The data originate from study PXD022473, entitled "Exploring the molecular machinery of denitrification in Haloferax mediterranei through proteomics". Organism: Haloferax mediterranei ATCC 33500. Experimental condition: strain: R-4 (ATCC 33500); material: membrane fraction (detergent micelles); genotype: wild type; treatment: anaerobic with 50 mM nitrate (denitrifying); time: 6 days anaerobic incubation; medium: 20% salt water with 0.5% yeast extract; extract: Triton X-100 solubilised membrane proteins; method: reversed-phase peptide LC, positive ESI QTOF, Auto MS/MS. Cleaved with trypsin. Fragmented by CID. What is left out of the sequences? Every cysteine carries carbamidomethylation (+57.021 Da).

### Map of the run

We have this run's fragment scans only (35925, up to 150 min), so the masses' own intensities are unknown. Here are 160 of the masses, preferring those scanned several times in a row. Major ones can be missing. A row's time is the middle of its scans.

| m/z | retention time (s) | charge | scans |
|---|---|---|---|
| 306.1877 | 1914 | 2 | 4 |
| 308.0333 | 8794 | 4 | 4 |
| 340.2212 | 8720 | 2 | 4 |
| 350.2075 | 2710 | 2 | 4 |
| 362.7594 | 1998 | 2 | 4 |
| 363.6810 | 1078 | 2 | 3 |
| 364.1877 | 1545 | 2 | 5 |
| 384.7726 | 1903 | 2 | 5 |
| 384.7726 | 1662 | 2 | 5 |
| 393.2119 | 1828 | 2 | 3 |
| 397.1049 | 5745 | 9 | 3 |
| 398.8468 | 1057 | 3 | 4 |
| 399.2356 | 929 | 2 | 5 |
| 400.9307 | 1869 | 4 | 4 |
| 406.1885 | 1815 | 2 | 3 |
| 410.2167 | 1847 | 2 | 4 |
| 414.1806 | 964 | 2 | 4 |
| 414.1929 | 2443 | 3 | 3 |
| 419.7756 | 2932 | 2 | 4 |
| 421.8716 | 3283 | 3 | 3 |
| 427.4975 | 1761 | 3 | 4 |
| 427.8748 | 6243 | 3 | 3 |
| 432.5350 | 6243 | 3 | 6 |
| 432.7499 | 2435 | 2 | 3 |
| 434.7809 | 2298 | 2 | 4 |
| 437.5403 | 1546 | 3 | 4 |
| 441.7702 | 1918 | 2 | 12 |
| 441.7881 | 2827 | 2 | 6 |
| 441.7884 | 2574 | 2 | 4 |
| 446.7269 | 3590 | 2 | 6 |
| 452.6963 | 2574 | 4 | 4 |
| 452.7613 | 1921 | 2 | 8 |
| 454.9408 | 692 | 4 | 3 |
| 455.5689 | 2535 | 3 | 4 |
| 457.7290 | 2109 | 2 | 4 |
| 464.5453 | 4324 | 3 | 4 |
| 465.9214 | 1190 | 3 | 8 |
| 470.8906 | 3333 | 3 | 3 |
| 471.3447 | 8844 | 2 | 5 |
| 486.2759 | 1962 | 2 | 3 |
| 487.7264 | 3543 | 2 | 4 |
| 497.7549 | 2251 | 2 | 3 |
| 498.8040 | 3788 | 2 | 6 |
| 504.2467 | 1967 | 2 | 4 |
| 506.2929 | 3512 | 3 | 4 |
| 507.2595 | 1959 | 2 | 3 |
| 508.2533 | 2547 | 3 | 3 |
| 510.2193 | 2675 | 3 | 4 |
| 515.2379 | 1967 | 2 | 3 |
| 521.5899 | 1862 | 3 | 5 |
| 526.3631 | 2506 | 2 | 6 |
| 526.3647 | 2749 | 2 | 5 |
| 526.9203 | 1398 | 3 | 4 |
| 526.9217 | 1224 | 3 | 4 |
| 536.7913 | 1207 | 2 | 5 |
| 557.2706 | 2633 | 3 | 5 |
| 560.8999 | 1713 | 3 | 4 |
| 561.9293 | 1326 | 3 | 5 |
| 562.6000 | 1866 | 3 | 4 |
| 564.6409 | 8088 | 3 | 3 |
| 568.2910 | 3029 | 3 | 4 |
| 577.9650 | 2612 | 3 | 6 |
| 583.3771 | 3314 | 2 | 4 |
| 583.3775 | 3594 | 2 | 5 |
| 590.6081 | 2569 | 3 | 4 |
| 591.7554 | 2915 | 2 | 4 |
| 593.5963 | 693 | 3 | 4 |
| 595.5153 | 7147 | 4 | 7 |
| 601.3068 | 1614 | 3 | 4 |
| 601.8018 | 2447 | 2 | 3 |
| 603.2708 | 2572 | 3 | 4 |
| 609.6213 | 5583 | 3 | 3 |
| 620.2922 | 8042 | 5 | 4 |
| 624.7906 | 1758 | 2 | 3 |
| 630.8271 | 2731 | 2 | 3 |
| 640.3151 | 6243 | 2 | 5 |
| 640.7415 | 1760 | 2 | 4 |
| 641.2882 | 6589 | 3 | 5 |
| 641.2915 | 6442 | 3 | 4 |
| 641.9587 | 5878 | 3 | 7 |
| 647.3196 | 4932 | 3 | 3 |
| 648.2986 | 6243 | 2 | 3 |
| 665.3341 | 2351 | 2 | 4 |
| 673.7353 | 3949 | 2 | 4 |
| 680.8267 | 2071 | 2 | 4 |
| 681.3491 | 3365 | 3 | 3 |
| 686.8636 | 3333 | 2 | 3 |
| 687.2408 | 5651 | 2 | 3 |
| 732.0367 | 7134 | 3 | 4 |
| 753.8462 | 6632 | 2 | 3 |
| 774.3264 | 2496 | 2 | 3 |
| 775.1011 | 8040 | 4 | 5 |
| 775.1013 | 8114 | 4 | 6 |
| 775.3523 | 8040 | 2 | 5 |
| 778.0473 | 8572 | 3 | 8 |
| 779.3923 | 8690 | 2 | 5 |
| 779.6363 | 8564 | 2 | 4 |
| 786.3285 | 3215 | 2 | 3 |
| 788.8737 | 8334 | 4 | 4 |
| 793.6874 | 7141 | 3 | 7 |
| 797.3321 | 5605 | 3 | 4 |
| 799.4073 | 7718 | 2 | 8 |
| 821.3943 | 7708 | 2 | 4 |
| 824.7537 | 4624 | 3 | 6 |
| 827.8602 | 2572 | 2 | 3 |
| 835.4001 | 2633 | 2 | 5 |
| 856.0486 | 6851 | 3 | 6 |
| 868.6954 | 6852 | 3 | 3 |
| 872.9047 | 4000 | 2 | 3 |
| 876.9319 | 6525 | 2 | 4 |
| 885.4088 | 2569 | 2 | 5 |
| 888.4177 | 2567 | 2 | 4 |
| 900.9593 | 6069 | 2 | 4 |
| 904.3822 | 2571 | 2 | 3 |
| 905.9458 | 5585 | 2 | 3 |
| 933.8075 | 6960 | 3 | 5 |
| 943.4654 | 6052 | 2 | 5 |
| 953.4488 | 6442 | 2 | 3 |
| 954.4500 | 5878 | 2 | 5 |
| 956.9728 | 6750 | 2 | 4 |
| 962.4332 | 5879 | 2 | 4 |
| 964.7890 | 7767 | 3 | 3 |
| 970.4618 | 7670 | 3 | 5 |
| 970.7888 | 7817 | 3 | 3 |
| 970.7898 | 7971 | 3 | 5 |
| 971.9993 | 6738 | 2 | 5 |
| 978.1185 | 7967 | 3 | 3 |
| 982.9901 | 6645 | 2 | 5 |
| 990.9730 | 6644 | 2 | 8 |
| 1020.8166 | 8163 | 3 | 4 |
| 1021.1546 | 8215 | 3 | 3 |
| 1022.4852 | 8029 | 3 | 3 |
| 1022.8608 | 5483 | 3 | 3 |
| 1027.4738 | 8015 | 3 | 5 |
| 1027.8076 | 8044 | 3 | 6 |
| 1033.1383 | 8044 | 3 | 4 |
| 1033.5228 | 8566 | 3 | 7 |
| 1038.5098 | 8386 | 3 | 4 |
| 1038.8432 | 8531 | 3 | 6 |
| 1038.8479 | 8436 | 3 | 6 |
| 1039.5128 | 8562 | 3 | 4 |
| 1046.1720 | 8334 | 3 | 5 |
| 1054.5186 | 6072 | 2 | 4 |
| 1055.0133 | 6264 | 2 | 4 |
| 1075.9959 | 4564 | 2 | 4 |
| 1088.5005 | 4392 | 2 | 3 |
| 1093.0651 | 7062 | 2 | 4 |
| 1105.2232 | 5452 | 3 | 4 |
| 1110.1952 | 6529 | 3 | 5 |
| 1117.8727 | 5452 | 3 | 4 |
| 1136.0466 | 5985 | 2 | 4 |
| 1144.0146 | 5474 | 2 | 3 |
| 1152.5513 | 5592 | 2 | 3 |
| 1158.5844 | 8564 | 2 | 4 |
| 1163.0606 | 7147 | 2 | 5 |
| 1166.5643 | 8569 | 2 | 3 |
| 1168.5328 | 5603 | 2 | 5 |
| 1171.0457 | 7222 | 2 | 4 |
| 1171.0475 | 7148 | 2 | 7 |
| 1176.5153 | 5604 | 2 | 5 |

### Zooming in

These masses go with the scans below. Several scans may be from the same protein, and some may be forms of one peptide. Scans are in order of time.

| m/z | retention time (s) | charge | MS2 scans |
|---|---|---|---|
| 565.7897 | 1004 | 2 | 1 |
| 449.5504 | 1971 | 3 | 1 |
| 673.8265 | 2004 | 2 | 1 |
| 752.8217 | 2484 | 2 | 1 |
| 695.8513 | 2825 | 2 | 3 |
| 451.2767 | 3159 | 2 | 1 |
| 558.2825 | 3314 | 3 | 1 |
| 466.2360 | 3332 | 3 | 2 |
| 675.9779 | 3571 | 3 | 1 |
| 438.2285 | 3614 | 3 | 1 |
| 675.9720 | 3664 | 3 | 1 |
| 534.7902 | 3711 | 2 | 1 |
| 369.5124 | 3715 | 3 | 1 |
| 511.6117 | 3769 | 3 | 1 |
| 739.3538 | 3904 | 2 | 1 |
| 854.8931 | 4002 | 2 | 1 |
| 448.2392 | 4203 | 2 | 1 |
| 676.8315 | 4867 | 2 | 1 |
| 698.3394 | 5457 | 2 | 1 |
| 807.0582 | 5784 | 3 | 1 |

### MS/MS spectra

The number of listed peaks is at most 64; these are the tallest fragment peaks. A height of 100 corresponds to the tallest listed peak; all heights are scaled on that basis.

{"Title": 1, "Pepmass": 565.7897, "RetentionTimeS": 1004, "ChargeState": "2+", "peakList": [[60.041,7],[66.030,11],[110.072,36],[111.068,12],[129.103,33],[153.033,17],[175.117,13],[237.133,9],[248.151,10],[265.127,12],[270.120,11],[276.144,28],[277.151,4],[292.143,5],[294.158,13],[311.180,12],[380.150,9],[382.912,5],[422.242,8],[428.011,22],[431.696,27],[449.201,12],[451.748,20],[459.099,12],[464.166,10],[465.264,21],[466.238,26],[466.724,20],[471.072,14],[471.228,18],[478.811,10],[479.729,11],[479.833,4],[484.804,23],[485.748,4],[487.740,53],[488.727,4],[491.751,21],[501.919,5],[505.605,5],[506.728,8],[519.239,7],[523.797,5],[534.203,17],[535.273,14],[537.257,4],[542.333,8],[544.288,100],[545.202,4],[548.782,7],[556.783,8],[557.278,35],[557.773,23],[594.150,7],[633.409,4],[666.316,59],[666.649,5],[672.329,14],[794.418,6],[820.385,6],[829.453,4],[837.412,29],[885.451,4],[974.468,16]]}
Top candidate: GVHK[Carbamyl]FSQER - 0.90
Source protein: (4Fe-4S)-binding protein (nuoI, I3R388)
Fragment assignments: 110.072 imm. H, 129.103 a(2), 175.117 y(1), 276.144 b(3)-H2O, 294.158 b(3), 487.740 y(7)++, 519.239 y(4), 556.783 precursor-H2O++, 557.278 precursor-NH3++, 666.316 y(5), 820.385 y(6)-NH3, 837.412 y(6), 974.468 y(7)

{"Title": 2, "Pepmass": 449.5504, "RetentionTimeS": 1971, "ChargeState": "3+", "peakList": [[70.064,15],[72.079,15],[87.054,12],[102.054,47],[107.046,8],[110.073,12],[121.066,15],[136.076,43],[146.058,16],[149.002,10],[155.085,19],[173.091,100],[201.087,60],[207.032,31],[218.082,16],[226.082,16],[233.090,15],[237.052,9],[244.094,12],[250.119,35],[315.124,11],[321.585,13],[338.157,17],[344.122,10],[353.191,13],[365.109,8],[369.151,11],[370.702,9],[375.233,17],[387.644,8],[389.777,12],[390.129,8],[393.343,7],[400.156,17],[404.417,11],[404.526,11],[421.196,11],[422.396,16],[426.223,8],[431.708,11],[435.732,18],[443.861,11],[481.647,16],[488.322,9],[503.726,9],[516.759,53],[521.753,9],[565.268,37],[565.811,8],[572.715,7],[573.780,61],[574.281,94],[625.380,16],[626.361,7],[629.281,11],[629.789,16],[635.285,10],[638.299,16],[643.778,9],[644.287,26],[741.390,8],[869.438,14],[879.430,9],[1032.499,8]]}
Top candidate: AENYEDHLTVR - 0.99
Source protein: Electron transfer flavoprotein beta subunit (etfB2, I3R857)
Fragment assignments: 72.079 imm. V, 87.054 imm. N, 102.054 imm. E, 110.073 imm. H, 136.076 imm. Y, 173.091 a(2), 201.087 b(2), 226.082 internal EN-H2O, 244.094 internal EN, 315.124 b(3), 370.702 y(6)++, 375.233 y(3), 426.223 y(7)-H2O++, 488.322 y(4), 516.759 y(8)++, 565.268 y(9)-NH3++, 573.780 y(9)++, 625.380 y(5), 629.789 y(10)-NH3++, 638.299 y(10)++, 869.438 y(7), 1032.499 y(8)

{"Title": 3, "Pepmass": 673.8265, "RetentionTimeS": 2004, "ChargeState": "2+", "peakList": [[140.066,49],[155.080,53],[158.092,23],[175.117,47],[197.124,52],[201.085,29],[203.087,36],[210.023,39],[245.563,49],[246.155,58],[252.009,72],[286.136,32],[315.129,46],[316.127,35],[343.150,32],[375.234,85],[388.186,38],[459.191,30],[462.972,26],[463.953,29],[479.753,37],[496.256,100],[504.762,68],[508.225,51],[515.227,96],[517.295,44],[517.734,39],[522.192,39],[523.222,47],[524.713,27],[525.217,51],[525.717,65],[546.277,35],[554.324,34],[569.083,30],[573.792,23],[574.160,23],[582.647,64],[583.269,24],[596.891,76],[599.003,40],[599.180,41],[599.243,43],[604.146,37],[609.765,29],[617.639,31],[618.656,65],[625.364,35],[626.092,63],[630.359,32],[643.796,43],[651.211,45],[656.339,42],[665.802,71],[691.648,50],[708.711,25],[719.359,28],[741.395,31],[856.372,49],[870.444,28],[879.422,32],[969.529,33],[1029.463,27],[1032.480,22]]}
The same neutral mass as scan 2, in a different charge state. Recurring here: that scan's b(2), b(3) and y(3).
Top candidate: AENYEDHLTVR - 0.90
Source protein: Electron transfer flavoprotein beta subunit (etfB2, I3R857)
Fragment assignments: 158.092 y(1)-NH3, 175.117 y(1), 201.085 b(2), 315.129 b(3), 375.234 y(3)

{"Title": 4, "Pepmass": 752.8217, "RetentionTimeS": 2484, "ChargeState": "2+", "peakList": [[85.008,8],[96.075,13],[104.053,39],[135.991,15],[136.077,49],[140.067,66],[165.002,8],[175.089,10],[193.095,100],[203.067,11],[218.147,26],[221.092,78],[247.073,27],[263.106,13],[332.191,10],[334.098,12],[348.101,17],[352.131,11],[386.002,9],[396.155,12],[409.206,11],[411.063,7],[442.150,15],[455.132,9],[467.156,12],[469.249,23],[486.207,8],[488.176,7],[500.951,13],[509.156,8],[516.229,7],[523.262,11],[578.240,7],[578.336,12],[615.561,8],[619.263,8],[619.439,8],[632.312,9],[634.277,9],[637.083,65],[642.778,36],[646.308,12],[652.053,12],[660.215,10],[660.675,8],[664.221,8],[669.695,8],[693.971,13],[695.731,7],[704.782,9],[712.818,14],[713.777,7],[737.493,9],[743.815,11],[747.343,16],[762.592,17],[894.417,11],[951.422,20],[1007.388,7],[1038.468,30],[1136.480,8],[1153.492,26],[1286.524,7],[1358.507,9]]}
Top candidate: GYMDSGFDYHNAK - 0.90
Source protein: DUF7973 domain-containing protein (HFX_1603, I3R4Z9)
Fragment assignments: 104.053 imm. M, 136.077 imm. Y, 193.095 a(2), 203.067 internal DS, 218.147 y(2), 221.092 b(2), 247.073 internal MD, 332.191 y(3), 352.131 b(3), 467.156 b(4), 469.249 y(4), 486.207 internal YHNA, 632.312 y(5), 642.778 y(11)++, 743.815 precursor-H2O++, 747.343 y(6), 894.417 y(7), 951.422 y(8), 1038.468 y(9), 1136.480 y(10)-NH3, 1153.492 y(10), 1358.507 b(12)

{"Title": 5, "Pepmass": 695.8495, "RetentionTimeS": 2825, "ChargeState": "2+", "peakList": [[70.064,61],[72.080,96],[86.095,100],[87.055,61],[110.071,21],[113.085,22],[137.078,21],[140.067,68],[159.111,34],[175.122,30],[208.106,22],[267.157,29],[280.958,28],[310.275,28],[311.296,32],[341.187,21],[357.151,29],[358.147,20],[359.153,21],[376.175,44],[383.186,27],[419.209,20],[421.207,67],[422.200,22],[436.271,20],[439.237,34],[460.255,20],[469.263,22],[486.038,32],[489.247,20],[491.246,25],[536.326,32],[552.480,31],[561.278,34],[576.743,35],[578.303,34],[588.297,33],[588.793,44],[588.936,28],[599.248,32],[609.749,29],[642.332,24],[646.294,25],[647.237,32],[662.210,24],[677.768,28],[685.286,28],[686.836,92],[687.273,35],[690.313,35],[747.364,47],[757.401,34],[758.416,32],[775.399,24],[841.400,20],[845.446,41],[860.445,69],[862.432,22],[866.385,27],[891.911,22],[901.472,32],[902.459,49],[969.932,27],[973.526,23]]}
Top candidate: DSGGTILTADEVGR - 0.90
Source protein: Formimidoylglutamase (hutG, I3RB41)
Fragment assignments: 72.080 imm. V, 86.095 imm. L/I, 175.122 y(1), 460.255 y(4), 686.836 precursor-H2O++, 747.364 y(7), 860.445 y(8), 973.526 y(9)

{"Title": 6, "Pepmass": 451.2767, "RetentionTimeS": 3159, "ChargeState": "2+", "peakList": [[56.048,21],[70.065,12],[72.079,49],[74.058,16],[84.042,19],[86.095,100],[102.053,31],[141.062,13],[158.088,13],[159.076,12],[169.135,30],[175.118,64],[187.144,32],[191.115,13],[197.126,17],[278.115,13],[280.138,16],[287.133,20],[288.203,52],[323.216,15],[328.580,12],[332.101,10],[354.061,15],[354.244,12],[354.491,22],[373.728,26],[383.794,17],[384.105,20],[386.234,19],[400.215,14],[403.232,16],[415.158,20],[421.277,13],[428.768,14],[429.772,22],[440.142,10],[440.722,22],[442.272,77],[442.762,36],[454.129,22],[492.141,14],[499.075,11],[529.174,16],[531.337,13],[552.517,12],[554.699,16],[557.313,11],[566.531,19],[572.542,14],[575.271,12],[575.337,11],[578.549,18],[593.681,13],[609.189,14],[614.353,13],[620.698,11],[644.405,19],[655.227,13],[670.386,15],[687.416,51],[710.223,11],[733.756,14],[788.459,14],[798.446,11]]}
Top candidate: LTLK[Carbamyl]DLR - 0.90
Source protein: Electron transfer flavoprotein beta subunit (etfB2, I3R857)
Fragment assignments: 86.095 imm. L/I, 175.118 y(1), 187.144 a(2), 197.126 b(2)-H2O, 288.203 y(2), 403.232 y(3), 442.272 precursor-H2O++, 442.762 precursor-NH3++, 557.313 y(4)-NH3, 614.353 b(5), 670.386 y(5)-NH3, 687.416 y(5), 788.459 y(6)

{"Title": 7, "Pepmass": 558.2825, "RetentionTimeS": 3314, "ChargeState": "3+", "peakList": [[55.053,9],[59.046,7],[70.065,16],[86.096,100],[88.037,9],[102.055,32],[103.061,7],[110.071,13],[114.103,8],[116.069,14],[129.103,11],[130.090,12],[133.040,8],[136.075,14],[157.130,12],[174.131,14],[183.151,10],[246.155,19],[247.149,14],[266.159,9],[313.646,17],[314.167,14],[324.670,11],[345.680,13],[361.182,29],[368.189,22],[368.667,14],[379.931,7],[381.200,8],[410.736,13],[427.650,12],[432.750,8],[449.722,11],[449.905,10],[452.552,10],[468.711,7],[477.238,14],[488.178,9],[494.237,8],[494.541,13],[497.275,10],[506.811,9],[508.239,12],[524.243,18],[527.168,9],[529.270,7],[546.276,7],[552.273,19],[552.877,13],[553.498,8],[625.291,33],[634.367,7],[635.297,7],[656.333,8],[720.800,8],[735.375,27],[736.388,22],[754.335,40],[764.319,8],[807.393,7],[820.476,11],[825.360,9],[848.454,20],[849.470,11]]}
Top candidate: AIDHALNLAETYDAR - 0.99
Source protein: Universal stress protein (uspA, I3R4U2)
Fragment assignments: 86.096 imm. L/I, 88.037 imm. D, 102.055 imm. E, 110.071 imm. H, 136.075 imm. Y, 157.130 a(2), 246.155 y(2), 314.167 internal LAE, 361.182 y(3), 368.189 b(7)++, 368.667 y(6)-H2O++, 508.239 b(5), 524.243 y(4), 552.273 precursor-H2O+++, 625.291 y(5), 735.375 b(7), 754.335 y(6), 825.360 y(7), 848.454 b(8)

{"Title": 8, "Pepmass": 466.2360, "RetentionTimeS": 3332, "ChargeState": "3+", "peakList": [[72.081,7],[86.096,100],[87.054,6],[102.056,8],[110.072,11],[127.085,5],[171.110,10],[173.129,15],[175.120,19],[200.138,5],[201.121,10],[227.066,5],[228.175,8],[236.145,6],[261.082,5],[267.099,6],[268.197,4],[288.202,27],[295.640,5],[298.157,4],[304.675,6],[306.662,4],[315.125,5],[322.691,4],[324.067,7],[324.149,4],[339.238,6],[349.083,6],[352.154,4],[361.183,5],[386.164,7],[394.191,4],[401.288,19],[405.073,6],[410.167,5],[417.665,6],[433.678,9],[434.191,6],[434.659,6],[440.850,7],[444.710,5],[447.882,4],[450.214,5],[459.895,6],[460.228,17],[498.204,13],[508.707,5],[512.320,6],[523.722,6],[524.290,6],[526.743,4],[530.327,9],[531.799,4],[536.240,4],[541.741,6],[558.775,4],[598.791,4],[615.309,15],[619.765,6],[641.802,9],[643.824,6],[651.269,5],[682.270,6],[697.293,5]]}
Top candidate: unknown

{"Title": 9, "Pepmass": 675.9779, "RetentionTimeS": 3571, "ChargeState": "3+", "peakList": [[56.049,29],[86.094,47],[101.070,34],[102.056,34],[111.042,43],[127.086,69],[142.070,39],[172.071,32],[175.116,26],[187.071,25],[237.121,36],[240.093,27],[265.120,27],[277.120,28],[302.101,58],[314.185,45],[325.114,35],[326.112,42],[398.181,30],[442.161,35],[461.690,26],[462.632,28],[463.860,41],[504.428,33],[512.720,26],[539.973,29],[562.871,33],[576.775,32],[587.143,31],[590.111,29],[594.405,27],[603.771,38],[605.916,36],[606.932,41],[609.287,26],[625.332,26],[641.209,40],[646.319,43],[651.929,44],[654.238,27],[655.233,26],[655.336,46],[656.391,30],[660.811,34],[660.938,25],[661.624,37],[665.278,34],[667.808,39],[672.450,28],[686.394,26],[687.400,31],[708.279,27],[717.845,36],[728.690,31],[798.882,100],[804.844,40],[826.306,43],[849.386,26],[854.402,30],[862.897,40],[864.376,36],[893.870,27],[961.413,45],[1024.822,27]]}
Top candidate: NGEQYNLHIGQCIYCR isolated at M+1 - 0.40
Source protein: (4Fe-4S)-binding protein (nuoI, I3R388), if the peptide is right
Fragment assignments: 86.094 imm. L/I, 101.070 imm. Q, 102.056 imm. E, 172.071 b(2), 175.116 y(1), 603.771 y(9)++, 798.882 y(12)++, 854.402 y(13)-NH3++, 862.897 y(13)++

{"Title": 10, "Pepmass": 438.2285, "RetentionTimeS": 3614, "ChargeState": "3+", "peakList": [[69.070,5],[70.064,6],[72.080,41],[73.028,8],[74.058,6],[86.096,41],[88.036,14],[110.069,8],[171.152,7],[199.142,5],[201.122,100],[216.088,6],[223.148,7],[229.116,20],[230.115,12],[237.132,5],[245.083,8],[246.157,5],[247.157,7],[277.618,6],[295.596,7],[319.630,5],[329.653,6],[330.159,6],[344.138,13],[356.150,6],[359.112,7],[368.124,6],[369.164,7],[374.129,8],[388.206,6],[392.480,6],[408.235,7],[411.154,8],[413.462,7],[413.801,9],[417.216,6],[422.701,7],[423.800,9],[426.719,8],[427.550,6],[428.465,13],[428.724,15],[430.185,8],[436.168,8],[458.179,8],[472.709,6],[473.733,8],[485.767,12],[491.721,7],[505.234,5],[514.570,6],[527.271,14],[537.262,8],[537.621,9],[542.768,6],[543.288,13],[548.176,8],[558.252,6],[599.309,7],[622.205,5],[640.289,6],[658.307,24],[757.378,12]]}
Top candidate: DIDLVVMGTHGR - 0.90
Source protein: Universal stress protein (uspA, I3R4U2)
Fragment assignments: 72.080 imm. V, 86.096 imm. L/I, 110.069 imm. H, 199.142 internal VV, 201.122 a(2), 229.116 b(2), 329.653 y(6)++, 428.724 y(8)++, 527.271 y(5), 640.289 y(6)-H2O, 658.307 y(6), 757.378 y(7)

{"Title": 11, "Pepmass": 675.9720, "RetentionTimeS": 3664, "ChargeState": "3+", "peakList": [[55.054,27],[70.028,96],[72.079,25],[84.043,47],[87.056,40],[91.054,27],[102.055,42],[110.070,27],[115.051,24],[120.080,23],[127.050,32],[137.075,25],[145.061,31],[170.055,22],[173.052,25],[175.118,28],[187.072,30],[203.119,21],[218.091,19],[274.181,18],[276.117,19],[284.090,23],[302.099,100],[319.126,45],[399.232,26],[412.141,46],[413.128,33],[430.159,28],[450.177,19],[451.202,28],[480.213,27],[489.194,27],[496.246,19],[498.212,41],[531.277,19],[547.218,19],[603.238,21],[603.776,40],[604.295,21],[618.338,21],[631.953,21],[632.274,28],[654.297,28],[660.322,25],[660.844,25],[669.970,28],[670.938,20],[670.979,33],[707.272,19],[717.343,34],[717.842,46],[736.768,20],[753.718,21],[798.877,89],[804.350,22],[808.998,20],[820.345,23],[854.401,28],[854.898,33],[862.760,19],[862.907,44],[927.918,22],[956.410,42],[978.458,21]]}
Top candidate: N[Deamidated]GEQYNLHIGQCIYCR - 0.99
Source protein: (4Fe-4S)-binding protein (nuoI, I3R388)
Fragment assignments: 87.056 imm. N, 102.055 imm. E, 110.070 imm. H, 145.061 a(2), 175.118 y(1), 284.090 b(3)-H2O, 302.099 b(3), 412.141 b(4)-H2O, 413.128 b(4)-NH3, 430.159 b(4), 498.212 y(3), 603.776 y(9)++, 660.322 y(10)++, 669.970 precursor-H2O+++, 707.272 b(6), 717.343 y(11)++, 717.842 y(11)++ 13C, 798.877 y(12)++, 820.345 b(7), 854.401 y(13)-NH3++, 854.898 y(13)-NH3++ 13C, 862.907 y(13)++, 956.410 y(7)

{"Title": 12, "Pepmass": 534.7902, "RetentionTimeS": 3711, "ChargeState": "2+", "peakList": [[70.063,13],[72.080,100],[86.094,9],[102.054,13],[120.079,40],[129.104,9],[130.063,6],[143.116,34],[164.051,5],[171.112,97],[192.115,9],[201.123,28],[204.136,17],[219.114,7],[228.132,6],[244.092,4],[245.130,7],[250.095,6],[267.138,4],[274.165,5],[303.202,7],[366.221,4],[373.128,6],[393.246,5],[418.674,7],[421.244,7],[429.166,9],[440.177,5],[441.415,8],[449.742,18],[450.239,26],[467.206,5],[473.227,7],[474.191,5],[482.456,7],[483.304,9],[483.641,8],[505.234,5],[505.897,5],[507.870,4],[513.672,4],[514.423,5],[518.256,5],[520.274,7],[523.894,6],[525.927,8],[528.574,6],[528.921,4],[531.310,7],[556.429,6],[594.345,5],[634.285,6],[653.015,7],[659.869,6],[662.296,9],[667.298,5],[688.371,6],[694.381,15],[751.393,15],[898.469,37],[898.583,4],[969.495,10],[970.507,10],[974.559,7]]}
Top candidate: VAFGYDIVGK - 0.99
Source protein: DUF7973 domain-containing protein (HFX_1603, I3R4Z9)
Fragment assignments: 72.080 imm. V, 86.094 imm. L/I, 120.079 imm. F, 143.116 a(2), 171.112 b(2), 204.136 y(2), 219.114 internal AF, 303.202 y(3), 449.742 y(8)++, 531.310 y(5), 694.381 y(6), 751.393 y(7), 898.469 y(8), 969.495 y(9), 970.507 y(9) 13C

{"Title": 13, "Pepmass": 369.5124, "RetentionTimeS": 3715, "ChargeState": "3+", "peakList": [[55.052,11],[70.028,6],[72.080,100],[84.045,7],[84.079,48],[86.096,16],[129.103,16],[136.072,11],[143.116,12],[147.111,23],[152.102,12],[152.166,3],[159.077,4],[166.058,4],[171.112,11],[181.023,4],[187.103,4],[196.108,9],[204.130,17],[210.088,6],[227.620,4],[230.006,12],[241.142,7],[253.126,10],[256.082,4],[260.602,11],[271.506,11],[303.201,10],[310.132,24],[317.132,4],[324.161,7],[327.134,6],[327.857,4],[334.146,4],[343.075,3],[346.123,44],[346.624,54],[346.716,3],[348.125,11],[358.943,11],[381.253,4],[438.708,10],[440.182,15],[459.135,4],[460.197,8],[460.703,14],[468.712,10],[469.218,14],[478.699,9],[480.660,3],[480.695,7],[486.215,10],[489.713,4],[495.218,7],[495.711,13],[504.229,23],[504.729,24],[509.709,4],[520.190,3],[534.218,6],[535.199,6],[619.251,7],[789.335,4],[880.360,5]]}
Against scan 12, this peptide measures about 37.95 Da heavier. Recurring here: scan 12's b(2), y(2) and y(3). Moved by the same mass, divided by the ion's charge: that scan's y(7) to 789.335, y(8)++ to 468.712.
Top candidate: VAFGYDIVGK and a calcium ion in place of two protons (+37.947 Da), position not fixed by the fragments - 0.90
Source protein: DUF7973 domain-containing protein (HFX_1603, I3R4Z9)
Fragment assignments: 72.080 imm. V, 84.079 imm. K-NH3, 86.096 imm. L/I, 136.072 imm. Y, 143.116 a(2), 147.111 y(1), 152.102 y(3)++, 171.112 b(2), 187.103 y(2)-NH3, 204.130 y(2), 303.201 y(3), 460.197 y(8)-NH3++, 468.712 y(8)++, 495.218 y(9)-H2O++, 495.711 y(9)-NH3++, 504.229 y(9)++, 504.729 y(9)++ 13C, 789.335 y(7)

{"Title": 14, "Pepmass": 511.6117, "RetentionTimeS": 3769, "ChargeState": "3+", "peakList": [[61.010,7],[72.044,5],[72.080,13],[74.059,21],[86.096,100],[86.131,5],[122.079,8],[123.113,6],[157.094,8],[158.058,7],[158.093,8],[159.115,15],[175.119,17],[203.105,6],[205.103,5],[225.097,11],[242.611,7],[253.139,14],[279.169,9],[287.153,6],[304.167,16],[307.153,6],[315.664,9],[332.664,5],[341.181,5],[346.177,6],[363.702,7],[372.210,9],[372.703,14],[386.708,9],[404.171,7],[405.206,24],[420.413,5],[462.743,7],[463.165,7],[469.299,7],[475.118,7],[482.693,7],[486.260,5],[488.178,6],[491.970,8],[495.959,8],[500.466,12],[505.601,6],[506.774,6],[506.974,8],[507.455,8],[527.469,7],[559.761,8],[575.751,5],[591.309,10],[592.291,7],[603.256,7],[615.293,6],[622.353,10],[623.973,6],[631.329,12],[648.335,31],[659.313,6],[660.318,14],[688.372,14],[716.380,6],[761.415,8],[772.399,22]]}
Top candidate: TGLSHYLLGSVTER - 0.99
Source protein: Universal stress protein (uspA, I3R4U2)
Fragment assignments: 72.080 imm. V, 74.059 a(1), 86.096 imm. L/I, 158.093 y(1)-NH3, 175.119 y(1), 203.105 y(3)++, 225.097 internal SH, 287.153 y(5)-H2O++, 304.167 y(2), 315.664 y(6)-H2O++, 341.181 b(4)-H2O, 372.210 y(7)-H2O++, 372.703 y(7)-NH3++, 386.708 b(7)++, 405.206 y(3), 462.743 b(9)-H2O++, 486.260 y(4)-H2O, 505.601 precursor-H2O+++, 591.309 y(5), 631.329 y(11)++, 648.335 y(6), 659.313 b(6), 716.380 y(13)++, 761.415 y(7), 772.399 b(7)

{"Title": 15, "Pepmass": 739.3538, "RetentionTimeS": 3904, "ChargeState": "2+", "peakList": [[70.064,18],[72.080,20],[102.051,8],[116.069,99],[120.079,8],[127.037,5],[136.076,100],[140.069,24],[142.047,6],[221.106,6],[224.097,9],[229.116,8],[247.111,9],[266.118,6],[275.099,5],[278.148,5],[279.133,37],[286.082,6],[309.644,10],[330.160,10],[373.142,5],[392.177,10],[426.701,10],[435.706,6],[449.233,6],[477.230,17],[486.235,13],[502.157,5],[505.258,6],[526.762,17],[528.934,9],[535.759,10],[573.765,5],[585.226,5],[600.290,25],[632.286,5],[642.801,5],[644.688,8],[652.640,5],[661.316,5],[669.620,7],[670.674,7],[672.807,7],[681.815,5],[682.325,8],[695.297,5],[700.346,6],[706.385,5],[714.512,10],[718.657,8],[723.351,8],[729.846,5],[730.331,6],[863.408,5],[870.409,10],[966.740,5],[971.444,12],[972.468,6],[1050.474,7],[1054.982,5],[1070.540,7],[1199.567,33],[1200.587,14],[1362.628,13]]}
Top candidate: HALDGQTFTVEYP - 0.98
Source protein: (4Fe-4S)-binding protein (nuoI, I3R388)
Fragment assignments: 70.064 imm. P, 72.080 imm. V, 116.069 y(1), 120.079 imm. F, 136.076 imm. Y, 229.116 internal LD, 279.133 y(2), 392.177 internal VEY, 426.701 b(8)-H2O++, 435.706 b(8)++, 477.230 b(9)-H2O++, 486.235 b(9)++, 526.762 b(10)-H2O++, 535.759 b(10)++, 600.290 b(11)++, 672.807 b(12)-H2O++, 681.815 b(12)++, 723.351 b(7), 870.409 b(8), 971.444 b(9), 1070.540 b(10), 1199.567 b(11), 1362.628 b(12)

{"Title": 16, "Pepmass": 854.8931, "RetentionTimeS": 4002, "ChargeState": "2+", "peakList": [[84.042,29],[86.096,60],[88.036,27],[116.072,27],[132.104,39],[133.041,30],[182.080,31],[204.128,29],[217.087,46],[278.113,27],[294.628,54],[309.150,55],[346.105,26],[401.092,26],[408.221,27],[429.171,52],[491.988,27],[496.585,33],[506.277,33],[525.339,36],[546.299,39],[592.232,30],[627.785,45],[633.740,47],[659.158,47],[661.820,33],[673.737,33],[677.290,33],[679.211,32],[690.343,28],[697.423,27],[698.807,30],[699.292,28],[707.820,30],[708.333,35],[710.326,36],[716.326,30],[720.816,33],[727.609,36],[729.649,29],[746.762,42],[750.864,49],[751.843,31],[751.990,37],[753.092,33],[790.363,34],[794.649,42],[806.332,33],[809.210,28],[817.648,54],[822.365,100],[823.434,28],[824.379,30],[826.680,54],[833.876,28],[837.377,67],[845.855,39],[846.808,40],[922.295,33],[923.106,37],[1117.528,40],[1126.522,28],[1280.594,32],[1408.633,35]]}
Top candidate: NGEQYNLHIGQCIY - 0.75
Source protein: (4Fe-4S)-binding protein (nuoI, I3R388), if the peptide is right
Fragment assignments: 86.096 imm. L/I, 133.041 imm. C(cam), 182.080 y(1), 429.171 b(4), 592.232 b(5), 627.785 b(11)++, 698.807 b(12)-H2O++, 699.292 b(12)-NH3++, 707.820 b(12)++, 1117.528 y(9), 1126.522 b(10), 1280.594 y(10), 1408.633 y(11)

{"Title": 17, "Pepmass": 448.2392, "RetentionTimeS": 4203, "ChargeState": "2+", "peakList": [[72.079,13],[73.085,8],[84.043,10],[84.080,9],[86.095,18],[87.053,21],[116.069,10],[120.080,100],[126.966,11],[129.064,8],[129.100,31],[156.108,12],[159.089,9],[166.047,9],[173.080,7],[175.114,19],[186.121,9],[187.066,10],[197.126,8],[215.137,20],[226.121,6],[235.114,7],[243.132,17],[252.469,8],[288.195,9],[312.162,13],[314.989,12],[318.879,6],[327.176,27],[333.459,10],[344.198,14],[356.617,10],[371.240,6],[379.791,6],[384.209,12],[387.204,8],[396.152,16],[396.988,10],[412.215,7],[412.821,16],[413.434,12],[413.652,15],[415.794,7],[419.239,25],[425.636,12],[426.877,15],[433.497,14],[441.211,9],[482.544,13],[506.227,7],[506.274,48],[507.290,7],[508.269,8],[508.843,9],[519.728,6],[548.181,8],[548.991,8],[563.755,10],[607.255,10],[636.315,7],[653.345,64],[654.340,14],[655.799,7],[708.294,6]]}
Top candidate: ELFSMLR - 0.75
Source protein: Formimidoylglutamase (hutG, I3RB41), if the peptide is right
Fragment assignments: 86.095 imm. L/I, 120.080 imm. F, 215.137 a(2), 243.132 b(2), 327.176 y(5)++, 419.239 y(3), 506.274 y(4), 636.315 y(5)-NH3, 653.345 y(5)

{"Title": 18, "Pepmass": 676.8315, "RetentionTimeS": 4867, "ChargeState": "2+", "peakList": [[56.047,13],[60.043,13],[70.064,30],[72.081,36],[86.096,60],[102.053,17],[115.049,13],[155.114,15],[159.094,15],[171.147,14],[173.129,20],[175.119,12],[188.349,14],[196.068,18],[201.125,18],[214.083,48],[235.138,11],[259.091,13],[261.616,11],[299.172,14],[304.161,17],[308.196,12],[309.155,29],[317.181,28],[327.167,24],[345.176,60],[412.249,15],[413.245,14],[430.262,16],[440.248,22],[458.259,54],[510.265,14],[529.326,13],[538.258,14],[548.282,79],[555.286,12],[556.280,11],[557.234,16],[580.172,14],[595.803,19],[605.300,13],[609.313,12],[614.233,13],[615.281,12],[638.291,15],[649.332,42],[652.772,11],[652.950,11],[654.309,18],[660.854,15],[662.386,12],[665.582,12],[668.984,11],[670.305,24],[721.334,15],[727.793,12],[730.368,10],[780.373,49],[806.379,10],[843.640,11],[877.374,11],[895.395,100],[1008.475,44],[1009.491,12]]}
Top candidate: GSSLLDMTPFER - 0.99
Source protein: DUF7973 domain-containing protein (HFX_1603, I3R4Z9)
Fragment assignments: 60.043 imm. S, 70.064 imm. P, 86.096 imm. L/I, 102.053 imm. E, 175.119 y(1), 214.083 b(3)-H2O, 304.161 y(2), 317.181 a(4), 327.167 b(4)-H2O, 345.176 b(4), 430.262 a(5), 440.248 b(5)-H2O, 458.259 b(5), 548.282 y(4), 649.332 y(5), 780.373 y(6), 895.395 y(7), 1008.475 y(8)

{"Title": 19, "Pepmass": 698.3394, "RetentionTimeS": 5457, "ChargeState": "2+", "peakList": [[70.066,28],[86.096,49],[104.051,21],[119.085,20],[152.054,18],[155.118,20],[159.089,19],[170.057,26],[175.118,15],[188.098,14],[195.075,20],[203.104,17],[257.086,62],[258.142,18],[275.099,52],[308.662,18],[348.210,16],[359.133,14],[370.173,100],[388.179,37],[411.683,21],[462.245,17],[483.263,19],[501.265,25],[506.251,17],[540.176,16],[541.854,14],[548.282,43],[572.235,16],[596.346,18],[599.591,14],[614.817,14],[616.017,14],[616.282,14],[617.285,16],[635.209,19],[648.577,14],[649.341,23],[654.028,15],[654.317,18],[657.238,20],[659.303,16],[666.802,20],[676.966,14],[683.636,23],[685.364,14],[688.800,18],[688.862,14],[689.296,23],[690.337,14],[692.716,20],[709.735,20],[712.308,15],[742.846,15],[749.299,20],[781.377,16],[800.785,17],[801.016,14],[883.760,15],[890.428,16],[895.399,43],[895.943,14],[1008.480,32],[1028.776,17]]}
Against scan 18, this peptide measures about 43.02 Da heavier. The peaks in common include that scan's y(1), y(4), y(5), y(7) and y(8). Shifted by that mass: that scan's b(5) to 501.265.
Top candidate: [Carbamyl]-GSSLLDMTPFER - 0.90
Source protein: DUF7973 domain-containing protein (HFX_1603, I3R4Z9)
Fragment assignments: 70.066 imm. P, 86.096 imm. L/I, 104.051 imm. M, 170.057 b(2)-H2O, 175.118 y(1), 257.086 b(3)-H2O, 275.099 b(3), 370.173 b(4)-H2O, 388.179 b(4), 483.263 b(5)-H2O, 501.265 b(5), 548.282 y(4), 616.282 b(6), 649.341 y(5), 895.399 y(7), 1008.480 y(8)

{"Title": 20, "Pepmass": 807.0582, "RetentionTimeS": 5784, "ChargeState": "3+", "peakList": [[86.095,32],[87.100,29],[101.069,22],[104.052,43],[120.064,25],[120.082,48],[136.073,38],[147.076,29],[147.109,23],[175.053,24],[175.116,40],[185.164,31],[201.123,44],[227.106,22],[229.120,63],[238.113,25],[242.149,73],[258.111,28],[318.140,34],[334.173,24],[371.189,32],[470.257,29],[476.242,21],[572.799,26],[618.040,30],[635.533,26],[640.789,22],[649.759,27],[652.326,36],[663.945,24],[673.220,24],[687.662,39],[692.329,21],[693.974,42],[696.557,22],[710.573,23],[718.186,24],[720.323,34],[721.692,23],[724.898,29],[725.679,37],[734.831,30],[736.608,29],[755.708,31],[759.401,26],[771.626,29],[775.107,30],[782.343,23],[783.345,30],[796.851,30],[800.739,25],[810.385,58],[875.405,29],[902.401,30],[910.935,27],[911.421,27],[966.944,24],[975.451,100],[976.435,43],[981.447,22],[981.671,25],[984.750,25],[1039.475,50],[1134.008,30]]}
Top candidate: EVLQEAMESVYADDLHLVSDR - 0.90
Source protein: Electron transfer flavoprotein beta subunit (etfB2, I3R857)
Fragment assignments: 86.095 imm. L/I, 101.069 imm. Q, 104.052 imm. M, 136.073 imm. Y, 175.116 y(1), 201.123 a(2), 229.120 b(2), 334.173 internal VYA, 371.189 internal LQE, 470.257 b(4), 476.242 y(4), 652.326 y(11)++, 875.405 y(15)++, 902.401 y(16)-NH3++, 910.935 y(16)++, 966.944 y(17)-NH3++, 975.451 y(17)++, 1039.475 y(18)++

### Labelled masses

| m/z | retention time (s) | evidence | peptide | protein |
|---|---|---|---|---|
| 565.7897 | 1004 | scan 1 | GVHK[Carbamyl]FSQER | nuoI |
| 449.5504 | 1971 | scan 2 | AENYEDHLTVR | etfB2 |
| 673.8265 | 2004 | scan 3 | AENYEDHLTVR | etfB2 |
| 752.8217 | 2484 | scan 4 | GYMDSGFDYHNAK | DUF7973 domain-containing protein (I3R4Z9) |
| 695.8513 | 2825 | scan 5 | DSGGTILTADEVGR | hutG |
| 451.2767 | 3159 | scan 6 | LTLK[Carbamyl]DLR | etfB2 |
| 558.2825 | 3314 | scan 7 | AIDHALNLAETYDAR | uspA |
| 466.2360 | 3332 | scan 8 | unknown | - |
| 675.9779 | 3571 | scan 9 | NGEQYNLHIGQCIYCR isolated at M+1 (only a guess) | nuoI, if the peptide is right |
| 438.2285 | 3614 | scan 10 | DIDLVVMGTHGR | uspA |
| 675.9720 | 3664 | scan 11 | N[Deamidated]GEQYNLHIGQCIYCR | nuoI |
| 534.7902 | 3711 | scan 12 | VAFGYDIVGK | DUF7973 domain-containing protein (I3R4Z9) |
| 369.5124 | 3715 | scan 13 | VAFGYDIVGK + a calcium ion in place of two protons (+37.947 Da) (site open) | DUF7973 domain-containing protein (I3R4Z9) |
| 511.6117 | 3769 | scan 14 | TGLSHYLLGSVTER | uspA |
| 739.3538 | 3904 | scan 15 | HALDGQTFTVEYP | nuoI |
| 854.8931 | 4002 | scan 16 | NGEQYNLHIGQCIY (uncertain) | nuoI, if the peptide is right |
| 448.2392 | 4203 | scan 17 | ELFSMLR (uncertain) | hutG, if the peptide is right |
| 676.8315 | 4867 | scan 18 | GSSLLDMTPFER | DUF7973 domain-containing protein (I3R4Z9) |
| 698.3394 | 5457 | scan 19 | [Carbamyl]-GSSLLDMTPFER | DUF7973 domain-containing protein (I3R4Z9) |
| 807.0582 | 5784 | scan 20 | EVLQEAMESVYADDLHLVSDR | etfB2 |

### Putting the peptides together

- Scans 1, 11 and 15: 3 peptides of (4Fe-4S)-binding protein (nuoI, I3R388). These scans cover residues 14-26, 38-46 and 71-86 of its 153 residues. Scans 9 and 16 may belong here too.
- Scans 2, 3, 6 and 20: 3 peptides of Electron transfer flavoprotein beta subunit (etfB2, I3R857). These scans cover residues 69-89, 199-205 and 212-222 of its 290 residues.
- Scans 4, 12, 13, 18 and 19: 3 peptides of DUF7973 domain-containing protein (HFX_1603, I3R4Z9). These scans cover residues 84-96, 149-158 and 161-172 of its 336 residues.
- Scans 7, 10 and 14: 3 peptides of Universal stress protein (uspA, I3R4U2). These scans cover residues 18-32 and 101-126 of its 162 residues.